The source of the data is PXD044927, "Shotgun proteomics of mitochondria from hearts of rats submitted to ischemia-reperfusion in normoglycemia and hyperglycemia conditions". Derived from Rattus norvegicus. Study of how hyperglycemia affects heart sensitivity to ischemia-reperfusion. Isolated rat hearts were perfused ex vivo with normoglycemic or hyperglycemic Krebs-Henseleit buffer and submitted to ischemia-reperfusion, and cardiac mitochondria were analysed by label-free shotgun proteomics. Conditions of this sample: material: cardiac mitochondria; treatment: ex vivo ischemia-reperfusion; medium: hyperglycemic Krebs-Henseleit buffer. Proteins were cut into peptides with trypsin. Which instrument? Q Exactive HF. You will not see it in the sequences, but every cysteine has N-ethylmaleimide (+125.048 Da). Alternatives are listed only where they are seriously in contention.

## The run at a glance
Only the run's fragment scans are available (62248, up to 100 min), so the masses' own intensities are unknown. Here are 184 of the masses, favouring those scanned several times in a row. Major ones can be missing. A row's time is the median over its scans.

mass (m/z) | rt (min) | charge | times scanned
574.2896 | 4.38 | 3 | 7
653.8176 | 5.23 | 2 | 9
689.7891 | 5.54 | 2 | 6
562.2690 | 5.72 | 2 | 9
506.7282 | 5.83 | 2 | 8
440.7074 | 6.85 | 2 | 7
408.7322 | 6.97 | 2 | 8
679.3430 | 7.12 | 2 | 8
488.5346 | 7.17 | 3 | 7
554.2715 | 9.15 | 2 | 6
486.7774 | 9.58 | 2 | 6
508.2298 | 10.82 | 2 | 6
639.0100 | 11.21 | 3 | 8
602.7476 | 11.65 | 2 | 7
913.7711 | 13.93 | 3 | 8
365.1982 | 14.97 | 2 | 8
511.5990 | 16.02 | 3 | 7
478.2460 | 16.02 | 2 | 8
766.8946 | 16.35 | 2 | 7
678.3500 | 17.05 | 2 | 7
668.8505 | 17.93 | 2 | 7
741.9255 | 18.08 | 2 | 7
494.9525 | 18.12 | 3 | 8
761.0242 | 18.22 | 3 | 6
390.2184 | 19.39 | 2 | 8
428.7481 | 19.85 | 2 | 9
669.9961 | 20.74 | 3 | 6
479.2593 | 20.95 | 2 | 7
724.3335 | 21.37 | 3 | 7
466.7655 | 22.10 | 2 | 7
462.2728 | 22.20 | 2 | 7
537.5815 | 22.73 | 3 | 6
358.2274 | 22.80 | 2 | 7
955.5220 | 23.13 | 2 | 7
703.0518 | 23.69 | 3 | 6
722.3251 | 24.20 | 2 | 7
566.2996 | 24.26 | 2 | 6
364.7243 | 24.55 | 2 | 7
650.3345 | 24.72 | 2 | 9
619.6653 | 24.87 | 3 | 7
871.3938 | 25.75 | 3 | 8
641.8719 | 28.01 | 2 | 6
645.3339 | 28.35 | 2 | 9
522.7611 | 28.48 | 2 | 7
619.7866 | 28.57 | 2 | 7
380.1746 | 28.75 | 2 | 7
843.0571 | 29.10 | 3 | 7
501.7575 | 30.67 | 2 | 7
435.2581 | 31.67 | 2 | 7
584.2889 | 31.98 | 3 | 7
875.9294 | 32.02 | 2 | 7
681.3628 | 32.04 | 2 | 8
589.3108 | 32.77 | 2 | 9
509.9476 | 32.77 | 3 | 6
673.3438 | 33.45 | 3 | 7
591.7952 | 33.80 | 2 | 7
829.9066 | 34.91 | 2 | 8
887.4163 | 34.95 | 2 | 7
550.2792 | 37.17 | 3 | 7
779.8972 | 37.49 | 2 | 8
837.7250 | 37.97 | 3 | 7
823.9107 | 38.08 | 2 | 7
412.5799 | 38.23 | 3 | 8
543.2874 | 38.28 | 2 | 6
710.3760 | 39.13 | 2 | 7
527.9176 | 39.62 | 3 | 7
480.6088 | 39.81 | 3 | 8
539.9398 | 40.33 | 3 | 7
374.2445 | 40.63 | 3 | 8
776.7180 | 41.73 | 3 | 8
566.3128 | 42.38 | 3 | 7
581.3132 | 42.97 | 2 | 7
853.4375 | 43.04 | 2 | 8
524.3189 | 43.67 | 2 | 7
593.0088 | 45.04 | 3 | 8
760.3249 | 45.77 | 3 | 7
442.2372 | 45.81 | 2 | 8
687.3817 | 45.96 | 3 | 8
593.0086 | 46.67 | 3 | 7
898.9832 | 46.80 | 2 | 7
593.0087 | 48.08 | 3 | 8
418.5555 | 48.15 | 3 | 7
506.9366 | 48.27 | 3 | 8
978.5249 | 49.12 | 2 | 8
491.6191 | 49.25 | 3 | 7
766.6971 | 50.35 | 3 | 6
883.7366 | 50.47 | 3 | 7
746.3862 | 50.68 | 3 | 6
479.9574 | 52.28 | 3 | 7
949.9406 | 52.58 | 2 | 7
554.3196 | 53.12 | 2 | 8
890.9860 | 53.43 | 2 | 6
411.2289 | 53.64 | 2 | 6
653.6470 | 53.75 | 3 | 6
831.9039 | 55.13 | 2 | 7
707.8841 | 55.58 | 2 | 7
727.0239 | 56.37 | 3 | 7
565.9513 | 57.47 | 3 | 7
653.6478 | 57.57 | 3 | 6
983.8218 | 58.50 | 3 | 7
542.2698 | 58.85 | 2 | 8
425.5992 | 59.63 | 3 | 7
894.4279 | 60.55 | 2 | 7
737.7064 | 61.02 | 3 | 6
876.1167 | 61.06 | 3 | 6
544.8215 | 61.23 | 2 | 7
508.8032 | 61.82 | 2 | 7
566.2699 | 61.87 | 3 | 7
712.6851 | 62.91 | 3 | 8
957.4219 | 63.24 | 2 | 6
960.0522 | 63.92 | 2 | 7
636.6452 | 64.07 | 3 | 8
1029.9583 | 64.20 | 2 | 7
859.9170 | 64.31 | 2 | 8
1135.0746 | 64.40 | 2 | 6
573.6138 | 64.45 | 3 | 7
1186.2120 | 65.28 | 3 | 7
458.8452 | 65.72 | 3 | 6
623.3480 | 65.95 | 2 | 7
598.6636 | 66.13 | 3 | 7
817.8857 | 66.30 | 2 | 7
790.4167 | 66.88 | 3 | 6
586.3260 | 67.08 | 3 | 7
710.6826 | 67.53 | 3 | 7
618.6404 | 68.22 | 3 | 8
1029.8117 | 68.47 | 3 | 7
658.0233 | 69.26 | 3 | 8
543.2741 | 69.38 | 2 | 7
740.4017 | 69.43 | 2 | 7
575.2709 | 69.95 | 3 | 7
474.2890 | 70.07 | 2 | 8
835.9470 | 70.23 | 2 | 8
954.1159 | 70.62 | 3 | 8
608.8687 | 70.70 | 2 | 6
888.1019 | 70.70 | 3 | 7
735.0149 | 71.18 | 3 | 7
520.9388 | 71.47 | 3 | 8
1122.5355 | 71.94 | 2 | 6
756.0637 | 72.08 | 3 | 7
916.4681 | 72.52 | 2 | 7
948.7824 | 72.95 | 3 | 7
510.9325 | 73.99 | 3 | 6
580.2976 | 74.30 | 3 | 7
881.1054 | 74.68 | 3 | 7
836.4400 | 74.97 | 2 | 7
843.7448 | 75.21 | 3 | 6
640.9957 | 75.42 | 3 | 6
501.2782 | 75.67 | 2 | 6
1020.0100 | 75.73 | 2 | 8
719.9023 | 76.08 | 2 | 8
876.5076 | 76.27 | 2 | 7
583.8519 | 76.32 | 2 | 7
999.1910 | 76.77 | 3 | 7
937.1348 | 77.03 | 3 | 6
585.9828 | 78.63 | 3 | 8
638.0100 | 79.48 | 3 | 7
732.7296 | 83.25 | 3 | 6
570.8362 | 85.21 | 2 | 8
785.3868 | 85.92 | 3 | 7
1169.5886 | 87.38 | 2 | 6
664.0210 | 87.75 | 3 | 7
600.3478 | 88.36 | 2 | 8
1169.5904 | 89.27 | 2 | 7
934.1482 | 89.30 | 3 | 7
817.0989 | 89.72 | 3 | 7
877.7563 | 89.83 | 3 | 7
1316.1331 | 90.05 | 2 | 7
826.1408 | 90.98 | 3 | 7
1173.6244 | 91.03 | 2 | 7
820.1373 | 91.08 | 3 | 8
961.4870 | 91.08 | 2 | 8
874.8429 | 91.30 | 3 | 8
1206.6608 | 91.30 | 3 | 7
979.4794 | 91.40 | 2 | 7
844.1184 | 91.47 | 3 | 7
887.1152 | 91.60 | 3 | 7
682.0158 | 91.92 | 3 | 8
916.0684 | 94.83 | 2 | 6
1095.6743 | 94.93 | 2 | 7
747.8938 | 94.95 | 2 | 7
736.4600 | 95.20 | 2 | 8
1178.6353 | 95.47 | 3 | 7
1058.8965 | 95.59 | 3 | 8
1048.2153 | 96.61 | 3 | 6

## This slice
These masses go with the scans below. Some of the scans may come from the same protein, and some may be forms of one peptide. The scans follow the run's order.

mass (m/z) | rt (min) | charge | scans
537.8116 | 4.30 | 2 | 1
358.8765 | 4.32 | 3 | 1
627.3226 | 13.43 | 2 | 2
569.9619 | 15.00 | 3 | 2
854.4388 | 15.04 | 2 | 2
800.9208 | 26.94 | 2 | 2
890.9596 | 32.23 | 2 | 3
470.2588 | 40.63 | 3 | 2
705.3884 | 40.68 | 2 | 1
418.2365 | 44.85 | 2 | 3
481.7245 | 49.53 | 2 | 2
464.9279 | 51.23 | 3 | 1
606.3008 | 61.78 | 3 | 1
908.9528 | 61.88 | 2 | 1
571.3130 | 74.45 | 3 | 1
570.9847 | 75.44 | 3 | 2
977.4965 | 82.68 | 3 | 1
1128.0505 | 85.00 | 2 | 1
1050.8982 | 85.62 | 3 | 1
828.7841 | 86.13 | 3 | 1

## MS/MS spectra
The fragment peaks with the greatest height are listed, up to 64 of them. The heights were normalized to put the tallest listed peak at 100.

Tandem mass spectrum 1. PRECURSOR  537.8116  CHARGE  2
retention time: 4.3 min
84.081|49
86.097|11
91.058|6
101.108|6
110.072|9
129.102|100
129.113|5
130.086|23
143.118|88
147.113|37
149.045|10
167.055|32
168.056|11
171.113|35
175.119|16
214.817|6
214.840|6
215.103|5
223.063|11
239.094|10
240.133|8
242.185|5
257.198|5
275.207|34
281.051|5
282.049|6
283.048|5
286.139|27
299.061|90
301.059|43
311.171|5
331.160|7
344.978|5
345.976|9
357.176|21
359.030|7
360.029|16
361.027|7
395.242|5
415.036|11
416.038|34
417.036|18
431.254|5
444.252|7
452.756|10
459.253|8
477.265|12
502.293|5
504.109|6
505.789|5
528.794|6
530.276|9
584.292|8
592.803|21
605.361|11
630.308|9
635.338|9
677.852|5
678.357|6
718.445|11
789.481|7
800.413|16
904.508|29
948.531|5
Top candidate: AVDALKSDKK (confidence 99%)
Marked peaks: 147.11 = y1; 275.21 = y2; 477.27 = y4; 605.36 = y5; 718.45 = y6; 789.48 = y7; 395.24 = y7^2+; 904.51 = y8; 452.76 = y8^2+; 502.29 = y9^2+; 171.11 = b2; 286.14 = b3; 357.18 = b4; 800.41 = b8; 129.10 = y1-H2O; 130.09 = y1-NH3; 257.20 = y2-H2O; 459.25 = y4-H2O; 143.12 = a2; 331.16 = internal KSD; 84.08 = imm. K-NH3; 86.10 = imm. L/I; 101.11 = imm. K

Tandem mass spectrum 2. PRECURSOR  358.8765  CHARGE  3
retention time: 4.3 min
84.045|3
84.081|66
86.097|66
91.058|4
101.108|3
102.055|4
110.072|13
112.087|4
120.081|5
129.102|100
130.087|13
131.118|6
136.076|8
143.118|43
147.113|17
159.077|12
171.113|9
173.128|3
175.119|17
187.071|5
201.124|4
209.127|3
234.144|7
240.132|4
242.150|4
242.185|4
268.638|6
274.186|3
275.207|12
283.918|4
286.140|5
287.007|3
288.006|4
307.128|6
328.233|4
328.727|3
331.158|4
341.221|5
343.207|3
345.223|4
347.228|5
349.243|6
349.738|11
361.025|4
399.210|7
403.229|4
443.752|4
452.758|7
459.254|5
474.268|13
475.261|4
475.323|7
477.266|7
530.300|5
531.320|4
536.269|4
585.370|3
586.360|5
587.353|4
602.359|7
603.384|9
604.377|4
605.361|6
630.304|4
The same neutral mass as scan 1, in a different charge state and at about the same time. The peaks in common include that scan's b2, b3, y1, y2, y4, y5 and y8^2+.
Top candidate: AVDALKSDKK (confidence 99%)
Marked peaks: 147.11 = y1; 275.21 = y2; 477.27 = y4; 605.36 = y5; 452.76 = y8^2+; 171.11 = b2; 286.14 = b3; 129.10 = y1-H2O; 130.09 = y1-NH3; 459.25 = y4-H2O; 587.35 = y5-H2O; 443.75 = y8-H2O^2+; 143.12 = a2; 331.16 = internal KSD; 84.08 = imm. K-NH3; 86.10 = imm. L/I; 101.11 = imm. K

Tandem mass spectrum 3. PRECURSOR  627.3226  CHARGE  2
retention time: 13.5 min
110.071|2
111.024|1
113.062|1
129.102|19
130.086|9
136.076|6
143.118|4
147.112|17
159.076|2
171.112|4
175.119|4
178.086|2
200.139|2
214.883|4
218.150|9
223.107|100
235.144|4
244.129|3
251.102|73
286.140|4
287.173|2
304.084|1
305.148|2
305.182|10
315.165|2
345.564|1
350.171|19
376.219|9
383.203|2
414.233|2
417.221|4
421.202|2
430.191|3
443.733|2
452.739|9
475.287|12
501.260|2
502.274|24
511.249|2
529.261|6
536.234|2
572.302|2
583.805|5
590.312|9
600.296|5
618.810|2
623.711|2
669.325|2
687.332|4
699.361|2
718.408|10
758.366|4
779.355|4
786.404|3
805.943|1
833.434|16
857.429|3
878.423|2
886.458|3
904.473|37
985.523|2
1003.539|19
Top candidate: SYVADKDVASAK (confidence 99%)
Marked peaks: 147.11 = y1; 218.15 = y2; 305.18 = y3; 376.22 = y4; 475.29 = y5; 590.31 = y6; 718.41 = y7; 833.43 = y8; 417.22 = y8^2+; 904.47 = y9; 452.74 = y9^2+; 1003.54 = y10; 502.27 = y10^2+; 583.81 = y11^2+; 251.10 = b2; 350.17 = b3; 536.23 = b5; 779.36 = b7; 878.42 = b8; 129.10 = y1-H2O; 130.09 = y1-NH3; 200.14 = y2-H2O; 287.17 = y3-H2O; 572.30 = y6-H2O; 886.46 = y9-H2O; 443.73 = y9-H2O^2+; 985.52 = y10-H2O; 223.11 = a2; 618.81 = p-NH3^2+; 143.12 = internal VA-CO; 159.08 = internal AS; 171.11 = internal VA; 244.13 = internal DK; 286.14 = internal VAD; 315.17 = internal ADK; 414.23 = internal VADK; 430.19 = internal ADKD; 136.08 = imm. Y

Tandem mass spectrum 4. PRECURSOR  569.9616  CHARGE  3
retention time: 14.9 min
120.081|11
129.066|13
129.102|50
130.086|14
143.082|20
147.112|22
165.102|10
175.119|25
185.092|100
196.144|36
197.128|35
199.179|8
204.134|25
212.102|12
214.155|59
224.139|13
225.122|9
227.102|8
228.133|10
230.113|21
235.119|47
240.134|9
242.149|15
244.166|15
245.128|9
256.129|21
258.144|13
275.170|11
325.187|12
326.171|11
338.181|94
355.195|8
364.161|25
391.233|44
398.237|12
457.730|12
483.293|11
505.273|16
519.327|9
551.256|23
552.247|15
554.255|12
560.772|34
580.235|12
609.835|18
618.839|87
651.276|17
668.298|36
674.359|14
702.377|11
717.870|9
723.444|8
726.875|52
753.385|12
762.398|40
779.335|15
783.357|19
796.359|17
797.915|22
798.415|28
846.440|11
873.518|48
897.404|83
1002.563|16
Top candidate: (+42.01)-AAASEPHEPEKKPFK (confidence 99%)
Marked peaks: 147.11 = y1; 391.23 = y3; 519.33 = y4; 873.52 = y7; 1002.56 = y8; 618.84 = y10^2+; 726.88 = y12^2+; 762.40 = y13^2+; 797.92 = y14^2+; 185.09 = b2; 256.13 = b3; 129.10 = y1-H2O; 130.09 = y1-NH3; 609.84 = y10-H2O^2+; 674.36 = y11-H2O^2+; 717.87 = y12-H2O^2+; 753.39 = y13-H2O^2+; 228.13 = a3; 212.10 = internal AAS-H2O; 230.11 = internal AAS; 355.20 = internal PEK; 364.16 = internal EPH; 483.29 = internal PEKK; 120.08 = imm. F; 798.42 = y14^2+ 13C
Probably mixed in: QITQNTDYR [z=2] - 175.12 = y1; 242.15 = b2; 338.18 = y2; 554.26 = y4; 668.30 = y5; 796.36 = y6; 897.40 = y7

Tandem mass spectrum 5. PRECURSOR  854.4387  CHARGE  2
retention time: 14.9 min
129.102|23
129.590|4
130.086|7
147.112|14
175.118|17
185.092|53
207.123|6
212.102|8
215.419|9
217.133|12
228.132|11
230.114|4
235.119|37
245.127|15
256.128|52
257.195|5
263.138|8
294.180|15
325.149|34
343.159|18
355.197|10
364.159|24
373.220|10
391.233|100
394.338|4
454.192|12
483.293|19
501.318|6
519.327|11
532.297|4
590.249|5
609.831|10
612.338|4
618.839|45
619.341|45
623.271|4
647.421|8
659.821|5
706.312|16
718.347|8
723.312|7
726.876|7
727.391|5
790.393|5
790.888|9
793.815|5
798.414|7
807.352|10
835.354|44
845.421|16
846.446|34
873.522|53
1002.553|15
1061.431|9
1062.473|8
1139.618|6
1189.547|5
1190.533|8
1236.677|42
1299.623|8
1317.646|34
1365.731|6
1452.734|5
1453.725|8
Same neutral mass as scan 4, at another charge and at about the same time. The peaks in common include that scan's b3, y1, y3, y4, y7, y8, y10^2+ and y12^2+.
Top candidate: (+42.01)-AAASEPHEPEKKPFK (confidence 99%)
Marked peaks: 147.11 = y1; 294.18 = y2; 391.23 = y3; 519.33 = y4; 647.42 = y5; 873.52 = y7; 1002.55 = y8; 1139.62 = y9; 1236.68 = y10; 618.84 = y10^2+; 1452.73 = y12; 726.88 = y12^2+; 185.09 = b2; 256.13 = b3; 343.16 = b4; 706.31 = b7; 835.35 = b8; 1189.55 = b11; 1317.65 = b12; 129.10 = y1-H2O; 130.09 = y1-NH3; 373.22 = y3-H2O; 501.32 = y4-H2O; 609.83 = y10-H2O^2+; 325.15 = b4-H2O; 454.19 = b5-H2O; 1299.62 = b12-H2O; 228.13 = a3; 845.42 = p-H2O^2+; 207.12 = internal PH-CO; 212.10 = internal AAS-H2O; 217.13 = internal PF-CO; 230.11 = internal AAS; 235.12 = internal PH; 245.13 = internal PF; 257.20 = internal KK; 355.20 = internal PEK; 364.16 = internal EPH; 483.29 = internal PEKK; 718.35 = internal PHEPEK; 619.34 = y10^2+ 13C; 1453.73 = y12 13C

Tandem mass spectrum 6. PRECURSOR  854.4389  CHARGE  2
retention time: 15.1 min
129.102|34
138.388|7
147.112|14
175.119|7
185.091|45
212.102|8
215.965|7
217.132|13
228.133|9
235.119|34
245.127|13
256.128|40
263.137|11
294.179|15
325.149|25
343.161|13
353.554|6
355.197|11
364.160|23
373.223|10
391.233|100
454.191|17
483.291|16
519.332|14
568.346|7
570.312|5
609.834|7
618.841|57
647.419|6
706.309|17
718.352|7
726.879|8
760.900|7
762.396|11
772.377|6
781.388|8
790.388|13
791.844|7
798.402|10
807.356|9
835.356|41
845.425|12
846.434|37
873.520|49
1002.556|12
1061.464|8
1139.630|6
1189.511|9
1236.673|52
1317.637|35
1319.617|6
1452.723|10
Same neutral mass as scan 4, in a different charge state and at about the same time. Shared peaks include scan 4's y1, y3, y4, y7, y8, y10^2+, y12^2+ and y13^2+.
Top candidate: (+42.01)-AAASEPHEPEKKPFK (confidence 99%)
Marked peaks: 147.11 = y1; 294.18 = y2; 391.23 = y3; 519.33 = y4; 647.42 = y5; 873.52 = y7; 1002.56 = y8; 1139.63 = y9; 570.31 = y9^2+; 1236.67 = y10; 618.84 = y10^2+; 1452.72 = y12; 726.88 = y12^2+; 762.40 = y13^2+; 185.09 = b2; 256.13 = b3; 343.16 = b4; 706.31 = b7; 835.36 = b8; 1061.46 = b10; 1317.64 = b12; 781.39 = b14^2+; 129.10 = y1-H2O; 373.22 = y3-H2O; 609.83 = y10-H2O^2+; 718.35 = y12-NH3^2+; 325.15 = b4-H2O; 454.19 = b5-H2O; 772.38 = b14-H2O^2+; 228.13 = a3; 807.36 = a8; 845.43 = p-H2O^2+; 217.13 = internal PF-CO; 235.12 = internal PH; 245.13 = internal PF; 355.20 = internal PEK; 364.16 = internal EPH; 483.29 = internal PEKK

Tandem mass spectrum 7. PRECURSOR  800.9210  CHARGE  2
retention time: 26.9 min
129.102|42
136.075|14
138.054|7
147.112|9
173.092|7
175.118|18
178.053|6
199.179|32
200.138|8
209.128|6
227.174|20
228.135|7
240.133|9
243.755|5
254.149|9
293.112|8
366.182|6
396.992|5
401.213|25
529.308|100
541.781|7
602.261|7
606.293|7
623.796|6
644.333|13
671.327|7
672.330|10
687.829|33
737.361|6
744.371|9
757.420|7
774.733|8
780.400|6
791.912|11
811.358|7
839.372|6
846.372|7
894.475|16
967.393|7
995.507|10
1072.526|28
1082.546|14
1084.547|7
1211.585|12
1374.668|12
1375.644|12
Top candidate: ILYESTHLDPERK (confidence 99%)
Marked peaks: 147.11 = y1; 529.31 = y4; 644.33 = y5; 757.42 = y6; 894.48 = y7; 995.51 = y8; 1082.55 = y9; 541.78 = y9^2+; 1211.59 = y10; 606.29 = y10^2+; 1374.67 = y11; 687.83 = y11^2+; 744.37 = y12^2+; 227.17 = b2; 1072.53 = b9; 129.10 = y1-H2O; 199.18 = a2; 791.91 = p-H2O^2+; 293.11 = internal YE; 136.08 = imm. Y

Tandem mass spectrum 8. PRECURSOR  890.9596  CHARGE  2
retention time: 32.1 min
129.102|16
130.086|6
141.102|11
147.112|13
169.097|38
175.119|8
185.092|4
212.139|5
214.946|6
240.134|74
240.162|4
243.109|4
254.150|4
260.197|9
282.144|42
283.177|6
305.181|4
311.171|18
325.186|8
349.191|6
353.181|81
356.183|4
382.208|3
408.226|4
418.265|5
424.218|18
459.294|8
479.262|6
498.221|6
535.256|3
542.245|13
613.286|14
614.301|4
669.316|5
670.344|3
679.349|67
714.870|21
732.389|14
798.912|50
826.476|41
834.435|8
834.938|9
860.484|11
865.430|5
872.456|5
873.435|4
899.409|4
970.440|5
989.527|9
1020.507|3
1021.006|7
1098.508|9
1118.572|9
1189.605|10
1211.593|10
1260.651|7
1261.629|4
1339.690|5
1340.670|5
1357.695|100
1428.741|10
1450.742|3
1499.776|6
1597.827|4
Top candidate: (+42.01)-AAPAAPAAEEKGSEAQLK (confidence 99%)
Marked peaks: 147.11 = y1; 260.20 = y2; 459.29 = y4; 732.39 = y7; 860.48 = y8; 989.53 = y9; 1118.57 = y10; 1189.61 = y11; 1260.65 = y12; 1357.70 = y13; 679.35 = y13^2+; 1428.74 = y14; 714.87 = y14^2+; 1499.78 = y15; 798.91 = y16^2+; 834.44 = y17^2+; 185.09 = b2; 282.14 = b3; 353.18 = b4; 424.22 = b5; 129.10 = y1-H2O; 130.09 = y1-NH3; 1339.69 = y13-H2O; 1340.67 = y13-NH3; 670.34 = y13-H2O^2+; 254.15 = a3; 325.19 = a4; 141.10 = internal AP-CO; 169.10 = internal AP; 240.13 = internal APA; 311.17 = internal APAA; 408.23 = internal PAAPA; 479.26 = internal PAAPAA; 498.22 = internal PAAEE; 834.94 = y17^2+ 13C

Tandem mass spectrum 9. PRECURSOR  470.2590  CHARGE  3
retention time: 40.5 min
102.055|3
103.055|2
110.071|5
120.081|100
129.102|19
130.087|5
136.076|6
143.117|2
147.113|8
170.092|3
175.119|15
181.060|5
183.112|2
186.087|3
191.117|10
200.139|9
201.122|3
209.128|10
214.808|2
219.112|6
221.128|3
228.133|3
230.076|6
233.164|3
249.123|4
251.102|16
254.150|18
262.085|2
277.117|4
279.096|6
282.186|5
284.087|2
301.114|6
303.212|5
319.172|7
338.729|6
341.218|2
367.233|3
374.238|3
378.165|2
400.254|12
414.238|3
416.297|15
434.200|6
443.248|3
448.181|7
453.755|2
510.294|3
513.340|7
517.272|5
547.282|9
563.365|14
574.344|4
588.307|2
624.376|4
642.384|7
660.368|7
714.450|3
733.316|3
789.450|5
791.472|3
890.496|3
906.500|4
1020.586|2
Top candidate: NM(+15.99)KLDDLFLKR (confidence 99%)
Marked peaks: 175.12 = y1; 303.21 = y2; 416.30 = y3; 563.37 = y4; 282.19 = y4^2+; 338.73 = y5^2+; 791.47 = y6; 906.50 = y7; 453.76 = y7^2+; 510.29 = y8^2+; 574.34 = y9^2+; 262.09 = b2; 733.32 = b6; 200.14 = y3-NH3^2+; 120.08 = imm. F

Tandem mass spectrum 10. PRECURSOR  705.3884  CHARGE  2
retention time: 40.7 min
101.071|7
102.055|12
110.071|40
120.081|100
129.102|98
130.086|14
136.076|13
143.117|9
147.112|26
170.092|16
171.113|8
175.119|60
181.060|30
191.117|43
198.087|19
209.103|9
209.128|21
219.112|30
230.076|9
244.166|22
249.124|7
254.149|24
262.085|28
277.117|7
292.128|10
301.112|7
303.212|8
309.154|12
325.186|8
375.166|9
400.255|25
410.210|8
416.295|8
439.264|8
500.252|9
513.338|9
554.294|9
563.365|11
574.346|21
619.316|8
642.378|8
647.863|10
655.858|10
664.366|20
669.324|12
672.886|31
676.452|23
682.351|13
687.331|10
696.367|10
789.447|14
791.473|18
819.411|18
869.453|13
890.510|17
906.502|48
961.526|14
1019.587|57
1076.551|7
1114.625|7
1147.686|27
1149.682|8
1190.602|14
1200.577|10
Top candidate: NM(+15.99)KLDDLFLKR via the M+1 peak (confidence 99%)
Marked peaks: 175.12 = y1; 303.21 = y2; 416.30 = y3; 563.37 = y4; 676.45 = y5; 791.47 = y6; 906.50 = y7; 1019.59 = y8; 1147.69 = y9; 574.35 = y9^2+; 647.86 = y10^2+; 262.09 = b2; 198.09 = b2-CH4SO; 439.26 = b4-CH4SO; 554.29 = b5-CH4SO; 672.89 = p-CH4SO^2+; 696.37 = p-NH3^2+; 120.08 = imm. F

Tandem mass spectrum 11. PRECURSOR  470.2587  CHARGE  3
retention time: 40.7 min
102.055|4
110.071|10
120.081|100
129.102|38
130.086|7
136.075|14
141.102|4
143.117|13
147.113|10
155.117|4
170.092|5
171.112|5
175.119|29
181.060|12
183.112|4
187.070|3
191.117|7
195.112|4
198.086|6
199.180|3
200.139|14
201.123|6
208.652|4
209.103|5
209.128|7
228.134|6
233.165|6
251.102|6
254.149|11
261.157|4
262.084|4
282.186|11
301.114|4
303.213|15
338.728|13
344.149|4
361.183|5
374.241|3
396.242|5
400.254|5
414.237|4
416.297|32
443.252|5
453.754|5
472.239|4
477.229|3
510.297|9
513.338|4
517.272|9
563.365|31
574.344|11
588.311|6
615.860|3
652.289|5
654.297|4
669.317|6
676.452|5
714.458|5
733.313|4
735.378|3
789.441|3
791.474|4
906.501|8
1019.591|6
Same precursor as scan 9 and at about the same time. Recurring here: scan 9's y4, y4^2+, y5^2+, y6, y7, y7^2+, y8^2+ and y9^2+.
Top candidate: NM(+15.99)KLDDLFLKR (confidence 99%)
Marked peaks: 175.12 = y1; 303.21 = y2; 416.30 = y3; 208.65 = y3^2+; 563.37 = y4; 282.19 = y4^2+; 676.45 = y5; 338.73 = y5^2+; 791.47 = y6; 396.24 = y6^2+; 906.50 = y7; 453.75 = y7^2+; 1019.59 = y8; 510.30 = y8^2+; 574.34 = y9^2+; 262.08 = b2; 733.31 = b6; 200.14 = y3-NH3^2+; 198.09 = b2-CH4SO; 669.32 = b6-CH4SO; 233.17 = internal LF-CO; 261.16 = internal LF; 374.24 = internal LFL; 472.24 = internal KLDD; 120.08 = imm. F

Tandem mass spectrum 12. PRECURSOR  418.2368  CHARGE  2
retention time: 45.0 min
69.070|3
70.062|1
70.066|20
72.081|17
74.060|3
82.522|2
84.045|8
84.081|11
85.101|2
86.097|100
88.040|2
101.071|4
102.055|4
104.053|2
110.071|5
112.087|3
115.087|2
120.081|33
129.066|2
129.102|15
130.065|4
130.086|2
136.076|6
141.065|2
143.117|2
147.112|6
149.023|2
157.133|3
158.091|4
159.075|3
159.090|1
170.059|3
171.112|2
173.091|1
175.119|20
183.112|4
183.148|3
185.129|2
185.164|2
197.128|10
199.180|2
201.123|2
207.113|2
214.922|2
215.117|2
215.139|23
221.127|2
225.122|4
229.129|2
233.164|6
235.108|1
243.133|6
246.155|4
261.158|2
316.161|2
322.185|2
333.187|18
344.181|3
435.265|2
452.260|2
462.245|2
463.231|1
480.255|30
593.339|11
Top candidate: ELIFSAR (confidence 85%)
Marked peaks: 175.12 = y1; 246.16 = y2; 333.19 = y3; 480.26 = y4; 593.34 = y5; 243.13 = b2; 158.09 = y1-NH3; 229.13 = y2-NH3; 316.16 = y3-NH3; 462.25 = y4-H2O; 463.23 = y4-NH3; 225.12 = b2-H2O; 102.06 = a1; 215.14 = a2; 141.07 = internal SA-H2O; 159.08 = internal SA; 207.11 = internal FS-CO; 233.16 = internal IF-CO; 235.11 = internal FS; 261.16 = internal IF; 84.05 = imm. E-H2O; 86.10 = imm. L/I; 112.09 = imm. R-NH3; 120.08 = imm. F

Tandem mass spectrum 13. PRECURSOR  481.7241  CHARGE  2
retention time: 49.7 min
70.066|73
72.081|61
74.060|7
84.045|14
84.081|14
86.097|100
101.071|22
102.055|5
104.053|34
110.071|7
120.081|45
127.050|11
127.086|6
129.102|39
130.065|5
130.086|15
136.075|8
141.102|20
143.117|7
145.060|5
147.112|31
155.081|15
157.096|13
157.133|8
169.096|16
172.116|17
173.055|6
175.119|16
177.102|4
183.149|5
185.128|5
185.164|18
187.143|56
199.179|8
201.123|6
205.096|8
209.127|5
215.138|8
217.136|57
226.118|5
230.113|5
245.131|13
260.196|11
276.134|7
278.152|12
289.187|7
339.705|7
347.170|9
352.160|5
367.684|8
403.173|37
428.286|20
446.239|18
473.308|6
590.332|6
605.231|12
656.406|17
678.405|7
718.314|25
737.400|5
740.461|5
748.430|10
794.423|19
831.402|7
Top candidate: MLLSDCR (confidence 99%)
Marked peaks: 175.12 = y1; 403.17 = y2; 605.23 = y4; 718.31 = y5; 831.40 = y6; 245.13 = b2; 217.14 = a2; 86.10 = imm. L/I; 104.05 = imm. M

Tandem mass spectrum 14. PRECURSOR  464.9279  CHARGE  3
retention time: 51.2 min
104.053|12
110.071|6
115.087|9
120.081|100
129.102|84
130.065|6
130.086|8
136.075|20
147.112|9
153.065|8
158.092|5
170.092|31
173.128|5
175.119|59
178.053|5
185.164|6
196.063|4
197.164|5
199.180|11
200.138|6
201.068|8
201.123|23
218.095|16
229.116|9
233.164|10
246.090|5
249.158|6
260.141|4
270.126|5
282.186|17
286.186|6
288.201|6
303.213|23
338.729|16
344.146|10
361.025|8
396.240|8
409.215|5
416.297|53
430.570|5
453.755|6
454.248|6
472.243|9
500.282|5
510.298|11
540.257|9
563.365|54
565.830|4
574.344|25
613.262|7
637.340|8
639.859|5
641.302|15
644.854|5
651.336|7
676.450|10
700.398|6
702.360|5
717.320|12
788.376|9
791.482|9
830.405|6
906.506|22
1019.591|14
Against scan 11, the neutral mass is about 15.99 Da lighter. The peaks in common include that scan's y5^2+, y6, y6^2+, y7, y7^2+, y8, y8^2+ and y9^2+. Moved by the same mass: that scan's b2 to 246.09, b6 to 717.32.
Top candidate: NMKLDDLFLKR (confidence 99%)
Marked peaks: 175.12 = y1; 303.21 = y2; 416.30 = y3; 563.37 = y4; 282.19 = y4^2+; 676.45 = y5; 338.73 = y5^2+; 791.48 = y6; 396.24 = y6^2+; 906.51 = y7; 453.76 = y7^2+; 1019.59 = y8; 510.30 = y8^2+; 574.34 = y9^2+; 639.86 = y10^2+; 246.09 = b2; 717.32 = b6; 830.41 = b7; 158.09 = y1-NH3; 286.19 = y2-NH3; 200.14 = y3-NH3^2+; 565.83 = y9-NH3^2+; 218.10 = a2; 201.12 = internal LD-CO; 229.12 = internal LD; 260.14 = internal MK; 344.15 = internal LDD; 472.24 = internal KLDD; 104.05 = imm. M; 120.08 = imm. F

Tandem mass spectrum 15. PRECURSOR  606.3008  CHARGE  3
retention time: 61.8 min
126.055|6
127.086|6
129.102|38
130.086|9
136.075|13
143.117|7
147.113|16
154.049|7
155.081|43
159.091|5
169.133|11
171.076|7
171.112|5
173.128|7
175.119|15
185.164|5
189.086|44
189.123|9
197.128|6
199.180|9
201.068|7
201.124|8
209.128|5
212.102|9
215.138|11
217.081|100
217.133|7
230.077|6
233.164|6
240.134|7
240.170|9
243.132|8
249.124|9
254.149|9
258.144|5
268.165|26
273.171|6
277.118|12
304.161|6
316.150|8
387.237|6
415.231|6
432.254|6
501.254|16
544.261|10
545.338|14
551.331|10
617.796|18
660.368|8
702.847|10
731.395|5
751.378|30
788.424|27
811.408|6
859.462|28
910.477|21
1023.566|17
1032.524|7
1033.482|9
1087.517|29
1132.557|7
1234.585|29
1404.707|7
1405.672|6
Top candidate: SEVPGIFCAGADLKER (confidence 99%)
Marked peaks: 175.12 = y1; 304.16 = y2; 432.25 = y3; 545.34 = y4; 273.17 = y4^2+; 660.37 = y5; 731.40 = y6; 788.42 = y7; 859.46 = y8; 1087.52 = y9; 544.26 = y9^2+; 1234.59 = y10; 617.80 = y10^2+; 1404.71 = y12; 702.85 = y12^2+; 751.38 = y13^2+; 501.25 = y13^3+; 217.08 = b2; 316.15 = b3; 415.23 = y3-NH3; 189.09 = a2; 127.09 = internal PG-CO; 143.12 = internal GI-CO; 155.08 = internal PG; 169.13 = internal VP-CO; 171.11 = internal GI; 197.13 = internal VP; 240.13 = internal KE-H2O; 254.15 = internal VPG; 258.14 = internal KE; 268.17 = internal PGI

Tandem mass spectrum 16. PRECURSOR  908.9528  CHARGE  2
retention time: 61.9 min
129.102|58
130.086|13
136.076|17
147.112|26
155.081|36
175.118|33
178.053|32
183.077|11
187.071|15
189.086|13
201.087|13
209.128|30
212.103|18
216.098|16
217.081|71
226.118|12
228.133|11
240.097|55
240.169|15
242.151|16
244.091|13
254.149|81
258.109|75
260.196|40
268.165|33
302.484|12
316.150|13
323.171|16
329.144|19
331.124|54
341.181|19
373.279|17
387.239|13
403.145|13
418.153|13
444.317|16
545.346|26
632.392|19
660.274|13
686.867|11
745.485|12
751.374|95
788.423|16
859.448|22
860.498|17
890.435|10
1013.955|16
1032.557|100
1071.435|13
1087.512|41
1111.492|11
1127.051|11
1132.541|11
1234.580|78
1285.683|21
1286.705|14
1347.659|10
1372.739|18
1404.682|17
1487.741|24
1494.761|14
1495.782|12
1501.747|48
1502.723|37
The same neutral mass as scan 15, at another charge and at about the same time. Shared peaks include that scan's y1, y4, y7, y8, y9, y10, y12 and y13^2+.
Top candidate: SEVPGIFCAGADLKER (confidence 99%)
Marked peaks: 175.12 = y1; 545.35 = y4; 788.42 = y7; 859.45 = y8; 1087.51 = y9; 1234.58 = y10; 1347.66 = y11; 1404.68 = y12; 1501.75 = y13; 751.37 = y13^2+; 217.08 = b2; 316.15 = b3; 189.09 = a2; 244.09 = internal GAD; 254.15 = internal VPG; 268.17 = internal PGI

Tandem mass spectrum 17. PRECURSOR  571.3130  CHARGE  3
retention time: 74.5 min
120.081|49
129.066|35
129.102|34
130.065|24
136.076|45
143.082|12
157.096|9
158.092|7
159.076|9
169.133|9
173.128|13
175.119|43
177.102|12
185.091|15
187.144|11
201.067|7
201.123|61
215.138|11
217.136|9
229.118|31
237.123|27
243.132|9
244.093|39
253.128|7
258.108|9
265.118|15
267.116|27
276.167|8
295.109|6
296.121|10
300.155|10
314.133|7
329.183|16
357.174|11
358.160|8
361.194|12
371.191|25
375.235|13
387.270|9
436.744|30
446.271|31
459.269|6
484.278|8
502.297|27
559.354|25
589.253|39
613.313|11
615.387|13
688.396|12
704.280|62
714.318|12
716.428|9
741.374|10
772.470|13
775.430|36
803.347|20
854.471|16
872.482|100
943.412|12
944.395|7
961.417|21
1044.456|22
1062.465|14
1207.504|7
Top candidate: AALDLEQVPSELAVTR (confidence 99%)
Marked peaks: 175.12 = y1; 276.17 = y2; 375.24 = y3; 446.27 = y4; 559.35 = y5; 688.40 = y6; 775.43 = y7; 872.48 = y8; 436.74 = y8^2+; 143.08 = b2; 371.19 = b4; 484.28 = b5; 613.31 = b6; 741.37 = b7; 158.09 = y1-NH3; 854.47 = y8-H2O; 296.12 = internal PSE-H2O; 300.16 = internal ALD; 314.13 = internal PSE; 357.17 = internal EQV; 358.16 = internal DLE

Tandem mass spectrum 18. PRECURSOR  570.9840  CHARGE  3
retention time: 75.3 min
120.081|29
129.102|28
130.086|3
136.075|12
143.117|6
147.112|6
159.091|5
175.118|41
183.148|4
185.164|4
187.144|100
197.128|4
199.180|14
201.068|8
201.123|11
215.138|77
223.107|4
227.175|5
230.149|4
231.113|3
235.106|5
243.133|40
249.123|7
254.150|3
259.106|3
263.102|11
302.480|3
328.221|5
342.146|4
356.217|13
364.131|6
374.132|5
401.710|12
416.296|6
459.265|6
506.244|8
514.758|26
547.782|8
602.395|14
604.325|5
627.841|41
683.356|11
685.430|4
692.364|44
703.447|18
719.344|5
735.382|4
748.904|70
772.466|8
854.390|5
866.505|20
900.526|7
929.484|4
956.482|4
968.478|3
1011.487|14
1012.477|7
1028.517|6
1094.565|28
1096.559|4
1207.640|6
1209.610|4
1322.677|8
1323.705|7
Top candidate: TLLELIPELRENDR (confidence 90%)
Marked peaks: 175.12 = y1; 401.71 = y6^2+; 1028.52 = y8; 514.76 = y8^2+; 627.84 = y10^2+; 692.36 = y11^2+; 748.90 = y12^2+; 215.14 = b2; 328.22 = b3; 1011.49 = y8-NH3; 506.24 = y8-NH3^2+; 683.36 = y11-H2O^2+; 197.13 = b2-H2O; 187.14 = a2; 199.18 = internal LL-CO; 227.18 = internal LL; 356.22 = internal LLE
Probably mixed in: IEFDICYTSVLKR [z=3] - 243.13 = b2; 416.30 = y3; 602.40 = y5; 703.45 = y6; 866.51 = y7; 1094.57 = y8; 1207.64 = y9; 1322.68 = y10

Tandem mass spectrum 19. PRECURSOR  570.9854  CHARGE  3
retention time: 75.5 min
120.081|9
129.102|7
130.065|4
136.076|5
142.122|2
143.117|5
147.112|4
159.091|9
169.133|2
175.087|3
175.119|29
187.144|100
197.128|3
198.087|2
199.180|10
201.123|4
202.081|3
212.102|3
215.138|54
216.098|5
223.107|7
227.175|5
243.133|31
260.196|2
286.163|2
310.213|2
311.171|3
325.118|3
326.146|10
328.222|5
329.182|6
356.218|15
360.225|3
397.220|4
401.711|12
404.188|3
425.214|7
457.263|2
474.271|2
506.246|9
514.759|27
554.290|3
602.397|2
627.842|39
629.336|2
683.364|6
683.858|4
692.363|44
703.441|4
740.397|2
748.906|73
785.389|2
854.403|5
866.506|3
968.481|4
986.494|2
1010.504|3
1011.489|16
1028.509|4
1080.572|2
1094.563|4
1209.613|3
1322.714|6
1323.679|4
The same precursor as scan 18 and at about the same time. Recurring here: scan 18's b3, y1, y6^2+, y8, y8^2+, y10^2+, y11^2+ and y12^2+.
Top candidate: TLLELIPELRENDR (confidence 99%)
Marked peaks: 175.12 = y1; 404.19 = y3; 401.71 = y6^2+; 1028.51 = y8; 514.76 = y8^2+; 627.84 = y10^2+; 692.36 = y11^2+; 748.91 = y12^2+; 215.14 = b2; 328.22 = b3; 457.26 = b4; 785.39 = y6-NH3; 1010.50 = y8-H2O; 1011.49 = y8-NH3; 506.25 = y8-NH3^2+; 683.36 = y11-H2O^2+; 740.40 = y12-NH3^2+; 197.13 = b2-H2O; 310.21 = b3-H2O; 187.14 = a2; 199.18 = internal LL-CO; 227.18 = internal LL; 356.22 = internal LLE
Probably mixed in: IEFDICYTSVLKR [z=3] - 243.13 = b2; 602.40 = y5; 703.44 = y6; 866.51 = y7; 1094.56 = y8

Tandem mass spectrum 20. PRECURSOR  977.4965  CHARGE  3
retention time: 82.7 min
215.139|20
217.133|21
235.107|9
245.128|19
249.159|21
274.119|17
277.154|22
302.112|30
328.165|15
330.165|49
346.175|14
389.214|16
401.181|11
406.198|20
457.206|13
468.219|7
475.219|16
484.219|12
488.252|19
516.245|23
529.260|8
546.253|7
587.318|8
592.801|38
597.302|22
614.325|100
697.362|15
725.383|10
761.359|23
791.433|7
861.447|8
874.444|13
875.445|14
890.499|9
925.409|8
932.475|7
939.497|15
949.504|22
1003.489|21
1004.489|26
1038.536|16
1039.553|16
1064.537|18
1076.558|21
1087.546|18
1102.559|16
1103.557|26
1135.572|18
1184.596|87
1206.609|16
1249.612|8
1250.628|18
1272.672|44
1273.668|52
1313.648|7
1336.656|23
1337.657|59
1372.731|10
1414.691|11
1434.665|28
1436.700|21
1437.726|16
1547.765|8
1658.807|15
Top candidate: YASLLKDVGEPVPFTEPPESFGFYIK (confidence 90%)
Marked peaks: 861.45 = y7; 1087.55 = y9; 1184.60 = y10; 592.80 = y10^2+; 1313.65 = y11; 1414.69 = y12; 1658.81 = y14; 235.11 = b2; 791.43 = b7; 890.50 = b8; 1076.56 = b10; 587.32 = b11^2+; 1272.67 = b12; 277.15 = y4-NH3^2+; 328.17 = internal PFT-H2O; 346.18 = internal PFT; 475.22 = internal PFTE; 1273.67 = b12 13C
Probably mixed in: TIDWVSFVEIM(+15.99)PQNQK [z=2] - 215.14 = b2; 330.17 = b3; 389.21 = y3; 516.25 = b4; 614.33 = y5; 761.36 = y6; 874.44 = y7; 1003.49 = y8; 1102.56 = y9; 1336.66 = y11

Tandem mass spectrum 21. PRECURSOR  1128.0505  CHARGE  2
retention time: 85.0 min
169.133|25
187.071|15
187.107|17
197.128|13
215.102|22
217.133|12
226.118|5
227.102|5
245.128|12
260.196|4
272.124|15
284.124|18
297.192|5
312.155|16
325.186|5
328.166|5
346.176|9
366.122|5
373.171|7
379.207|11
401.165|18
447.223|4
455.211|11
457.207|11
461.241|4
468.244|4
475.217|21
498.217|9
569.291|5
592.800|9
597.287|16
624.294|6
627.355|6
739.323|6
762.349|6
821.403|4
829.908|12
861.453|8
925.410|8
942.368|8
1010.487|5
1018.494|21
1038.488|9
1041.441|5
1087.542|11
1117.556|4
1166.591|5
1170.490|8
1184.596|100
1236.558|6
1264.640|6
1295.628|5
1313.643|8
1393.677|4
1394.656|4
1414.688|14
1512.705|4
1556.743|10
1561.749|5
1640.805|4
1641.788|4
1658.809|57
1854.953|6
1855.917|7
Against scan 20, this peptide measures about 675.38 Da lighter. Recurring here: scan 20's y7, y9, y10, y10^2+, y11, y12 and y14. Shifted by that mass: scan 20's b12 to 597.29 (b6 here).
Top candidate: DVGEPVPFTEPPESFGFYIK (confidence 99%)
Marked peaks: 260.20 = y2; 627.36 = y5; 861.45 = y7; 1087.54 = y9; 1184.60 = y10; 592.80 = y10^2+; 1313.64 = y11; 1414.69 = y12; 1561.75 = y13; 1658.81 = y14; 829.91 = y14^2+; 215.10 = b2; 272.12 = b3; 401.17 = b4; 498.22 = b5; 597.29 = b6; 1394.66 = b13; 1166.59 = y10-H2O; 1295.63 = y11-H2O; 1640.81 = y14-H2O; 1641.79 = y14-NH3; 821.40 = y14-NH3^2+; 187.11 = a2; 373.17 = a4; 569.29 = a6; 169.13 = internal PV-CO; 187.07 = internal GE; 197.13 = internal PV; 217.13 = internal PF-CO; 227.10 = internal EP; 245.13 = internal PF; 284.12 = internal GEP; 328.17 = internal PFT-H2O; 346.18 = internal PFT; 475.22 = internal PFTE

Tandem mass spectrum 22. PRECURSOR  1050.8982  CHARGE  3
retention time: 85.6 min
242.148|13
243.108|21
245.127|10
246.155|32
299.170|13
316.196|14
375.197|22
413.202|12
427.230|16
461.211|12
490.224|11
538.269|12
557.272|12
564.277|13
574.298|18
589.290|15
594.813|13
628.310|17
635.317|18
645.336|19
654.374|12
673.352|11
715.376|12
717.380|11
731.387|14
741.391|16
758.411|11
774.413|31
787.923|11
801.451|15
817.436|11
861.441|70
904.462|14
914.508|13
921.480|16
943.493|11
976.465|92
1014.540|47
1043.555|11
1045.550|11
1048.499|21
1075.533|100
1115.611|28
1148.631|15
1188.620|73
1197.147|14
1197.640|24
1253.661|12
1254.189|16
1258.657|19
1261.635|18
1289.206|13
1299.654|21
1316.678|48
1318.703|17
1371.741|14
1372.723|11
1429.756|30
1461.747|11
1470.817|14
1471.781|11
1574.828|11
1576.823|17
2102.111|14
Top candidate: LANQFALYKPVTDLFLQLVDSGKVDEAR (confidence 99%)
Marked peaks: 246.16 = y2; 375.20 = y3; 490.22 = y4; 589.29 = y5; 717.38 = y6; 774.41 = y7; 861.44 = y8; 976.47 = y9; 1075.53 = y10; 538.27 = y10^2+; 1188.62 = y11; 594.81 = y11^2+; 1316.68 = y12; 1429.76 = y13; 715.38 = y13^2+; 1576.82 = y14; 2102.11 = y19; 1115.61 = y20^2+; 1197.15 = y21^2+; 1253.66 = y22^2+; 1289.21 = y23^2+; 299.17 = b3; 427.23 = b4; 574.30 = b5; 645.34 = b6; 758.41 = b7; 921.48 = b8; 1461.75 = b13; 731.39 = b13^2+; 1574.83 = b14; 787.92 = b14^2+; 1299.65 = y12-NH3; 557.27 = b5-NH3; 628.31 = b6-NH3; 741.39 = b7-NH3; 904.46 = b8-NH3; 242.15 = internal LQ; 243.11 = internal NQ; 413.20 = internal PVTD; 461.21 = internal ANQF; 673.35 = internal PVTDLF; 1197.64 = y21^2+ 13C

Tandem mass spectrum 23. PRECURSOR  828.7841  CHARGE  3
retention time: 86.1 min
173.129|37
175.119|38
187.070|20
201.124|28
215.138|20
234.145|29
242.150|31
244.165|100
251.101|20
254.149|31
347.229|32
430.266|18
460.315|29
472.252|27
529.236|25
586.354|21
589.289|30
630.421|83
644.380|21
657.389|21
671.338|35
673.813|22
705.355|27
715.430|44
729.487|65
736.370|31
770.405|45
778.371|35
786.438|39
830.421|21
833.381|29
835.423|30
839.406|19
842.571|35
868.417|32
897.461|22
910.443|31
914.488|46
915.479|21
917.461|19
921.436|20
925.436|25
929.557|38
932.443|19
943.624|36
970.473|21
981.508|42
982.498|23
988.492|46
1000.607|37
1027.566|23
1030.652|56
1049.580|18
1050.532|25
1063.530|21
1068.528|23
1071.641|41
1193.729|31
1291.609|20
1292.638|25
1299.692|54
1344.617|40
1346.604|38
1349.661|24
Top candidate: AEKQDVVFSSEAYSTLVGLLLSK (confidence 90%)
Marked peaks: 234.15 = y2; 347.23 = y3; 460.32 = y4; 630.42 = y6; 729.49 = y7; 842.57 = y8; 943.62 = y9; 1030.65 = y10; 1193.73 = y11; 671.34 = b6; 770.41 = b7; 1291.61 = b12

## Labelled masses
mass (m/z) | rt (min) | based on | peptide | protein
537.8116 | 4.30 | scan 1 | AVDALKSDKK | Auh
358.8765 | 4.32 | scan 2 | AVDALKSDKK | Auh
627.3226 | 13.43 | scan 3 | SYVADKDVASAK | Lrpprc
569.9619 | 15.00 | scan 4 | (+42.01)-AAASEPHEPEKKPFK | Cox20
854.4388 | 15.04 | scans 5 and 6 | (+42.01)-AAASEPHEPEKKPFK | Cox20
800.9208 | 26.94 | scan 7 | ILYESTHLDPERK | Cox20
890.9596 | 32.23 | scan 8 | (+42.01)-AAPAAPAAEEKGSEAQLK | Gbe1
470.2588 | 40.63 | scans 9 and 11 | NM(+15.99)KLDDLFLKR | Lrpprc
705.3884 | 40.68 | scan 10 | NM(+15.99)KLDDLFLKR via the M+1 peak | Lrpprc
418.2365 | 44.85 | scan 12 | ELIFSAR | Auh
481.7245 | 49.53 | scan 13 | MLLSDCR | Lrpprc
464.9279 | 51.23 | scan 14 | NMKLDDLFLKR | Lrpprc
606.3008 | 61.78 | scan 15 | SEVPGIFCAGADLKER | Auh
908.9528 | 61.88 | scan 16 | SEVPGIFCAGADLKER | Auh
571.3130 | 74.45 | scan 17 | AALDLEQVPSELAVTR | Lrpprc
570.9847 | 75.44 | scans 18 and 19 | TLLELIPELRENDR | Lrpprc
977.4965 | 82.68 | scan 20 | YASLLKDVGEPVPFTEPPESFGFYIK | Lrpprc
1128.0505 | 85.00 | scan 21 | DVGEPVPFTEPPESFGFYIK | Lrpprc
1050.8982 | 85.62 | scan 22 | LANQFALYKPVTDLFLQLVDSGKVDEAR | Lrpprc
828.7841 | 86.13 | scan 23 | AEKQDVVFSSEAYSTLVGLLLSK | Lrpprc

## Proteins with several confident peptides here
- Scans 1, 2, 12, 15 and 16: 3 peptides of Methylglutaconyl-CoA hydratase, mitochondrial (Auh, F1LU71). These scans cover residues 90-99, 107-122 and 211-217 of its 315 residues.
- Scans 3, 9, 10, 11, 13, 14, 17, 18, 19, 20, 21, 22 and 23: 9 peptides of Leucine-rich PPR motif-containing protein, mitochondrial (Lrpprc, Q5SGE0). These scans cover residues 1037-1043, 1057-1079, 1128-1143, 1242-1269, 1304-1317, 1325-1336 and 1346-1382 of its 1392 residues.
- Scans 4, 5, 6 and 7: 2 peptides of Cytochrome c oxidase assembly protein COX20, mitochondrial (Cox20, A0ABK0KZQ7). These scans cover residues 2-16 and 98-110 of its 117 residues.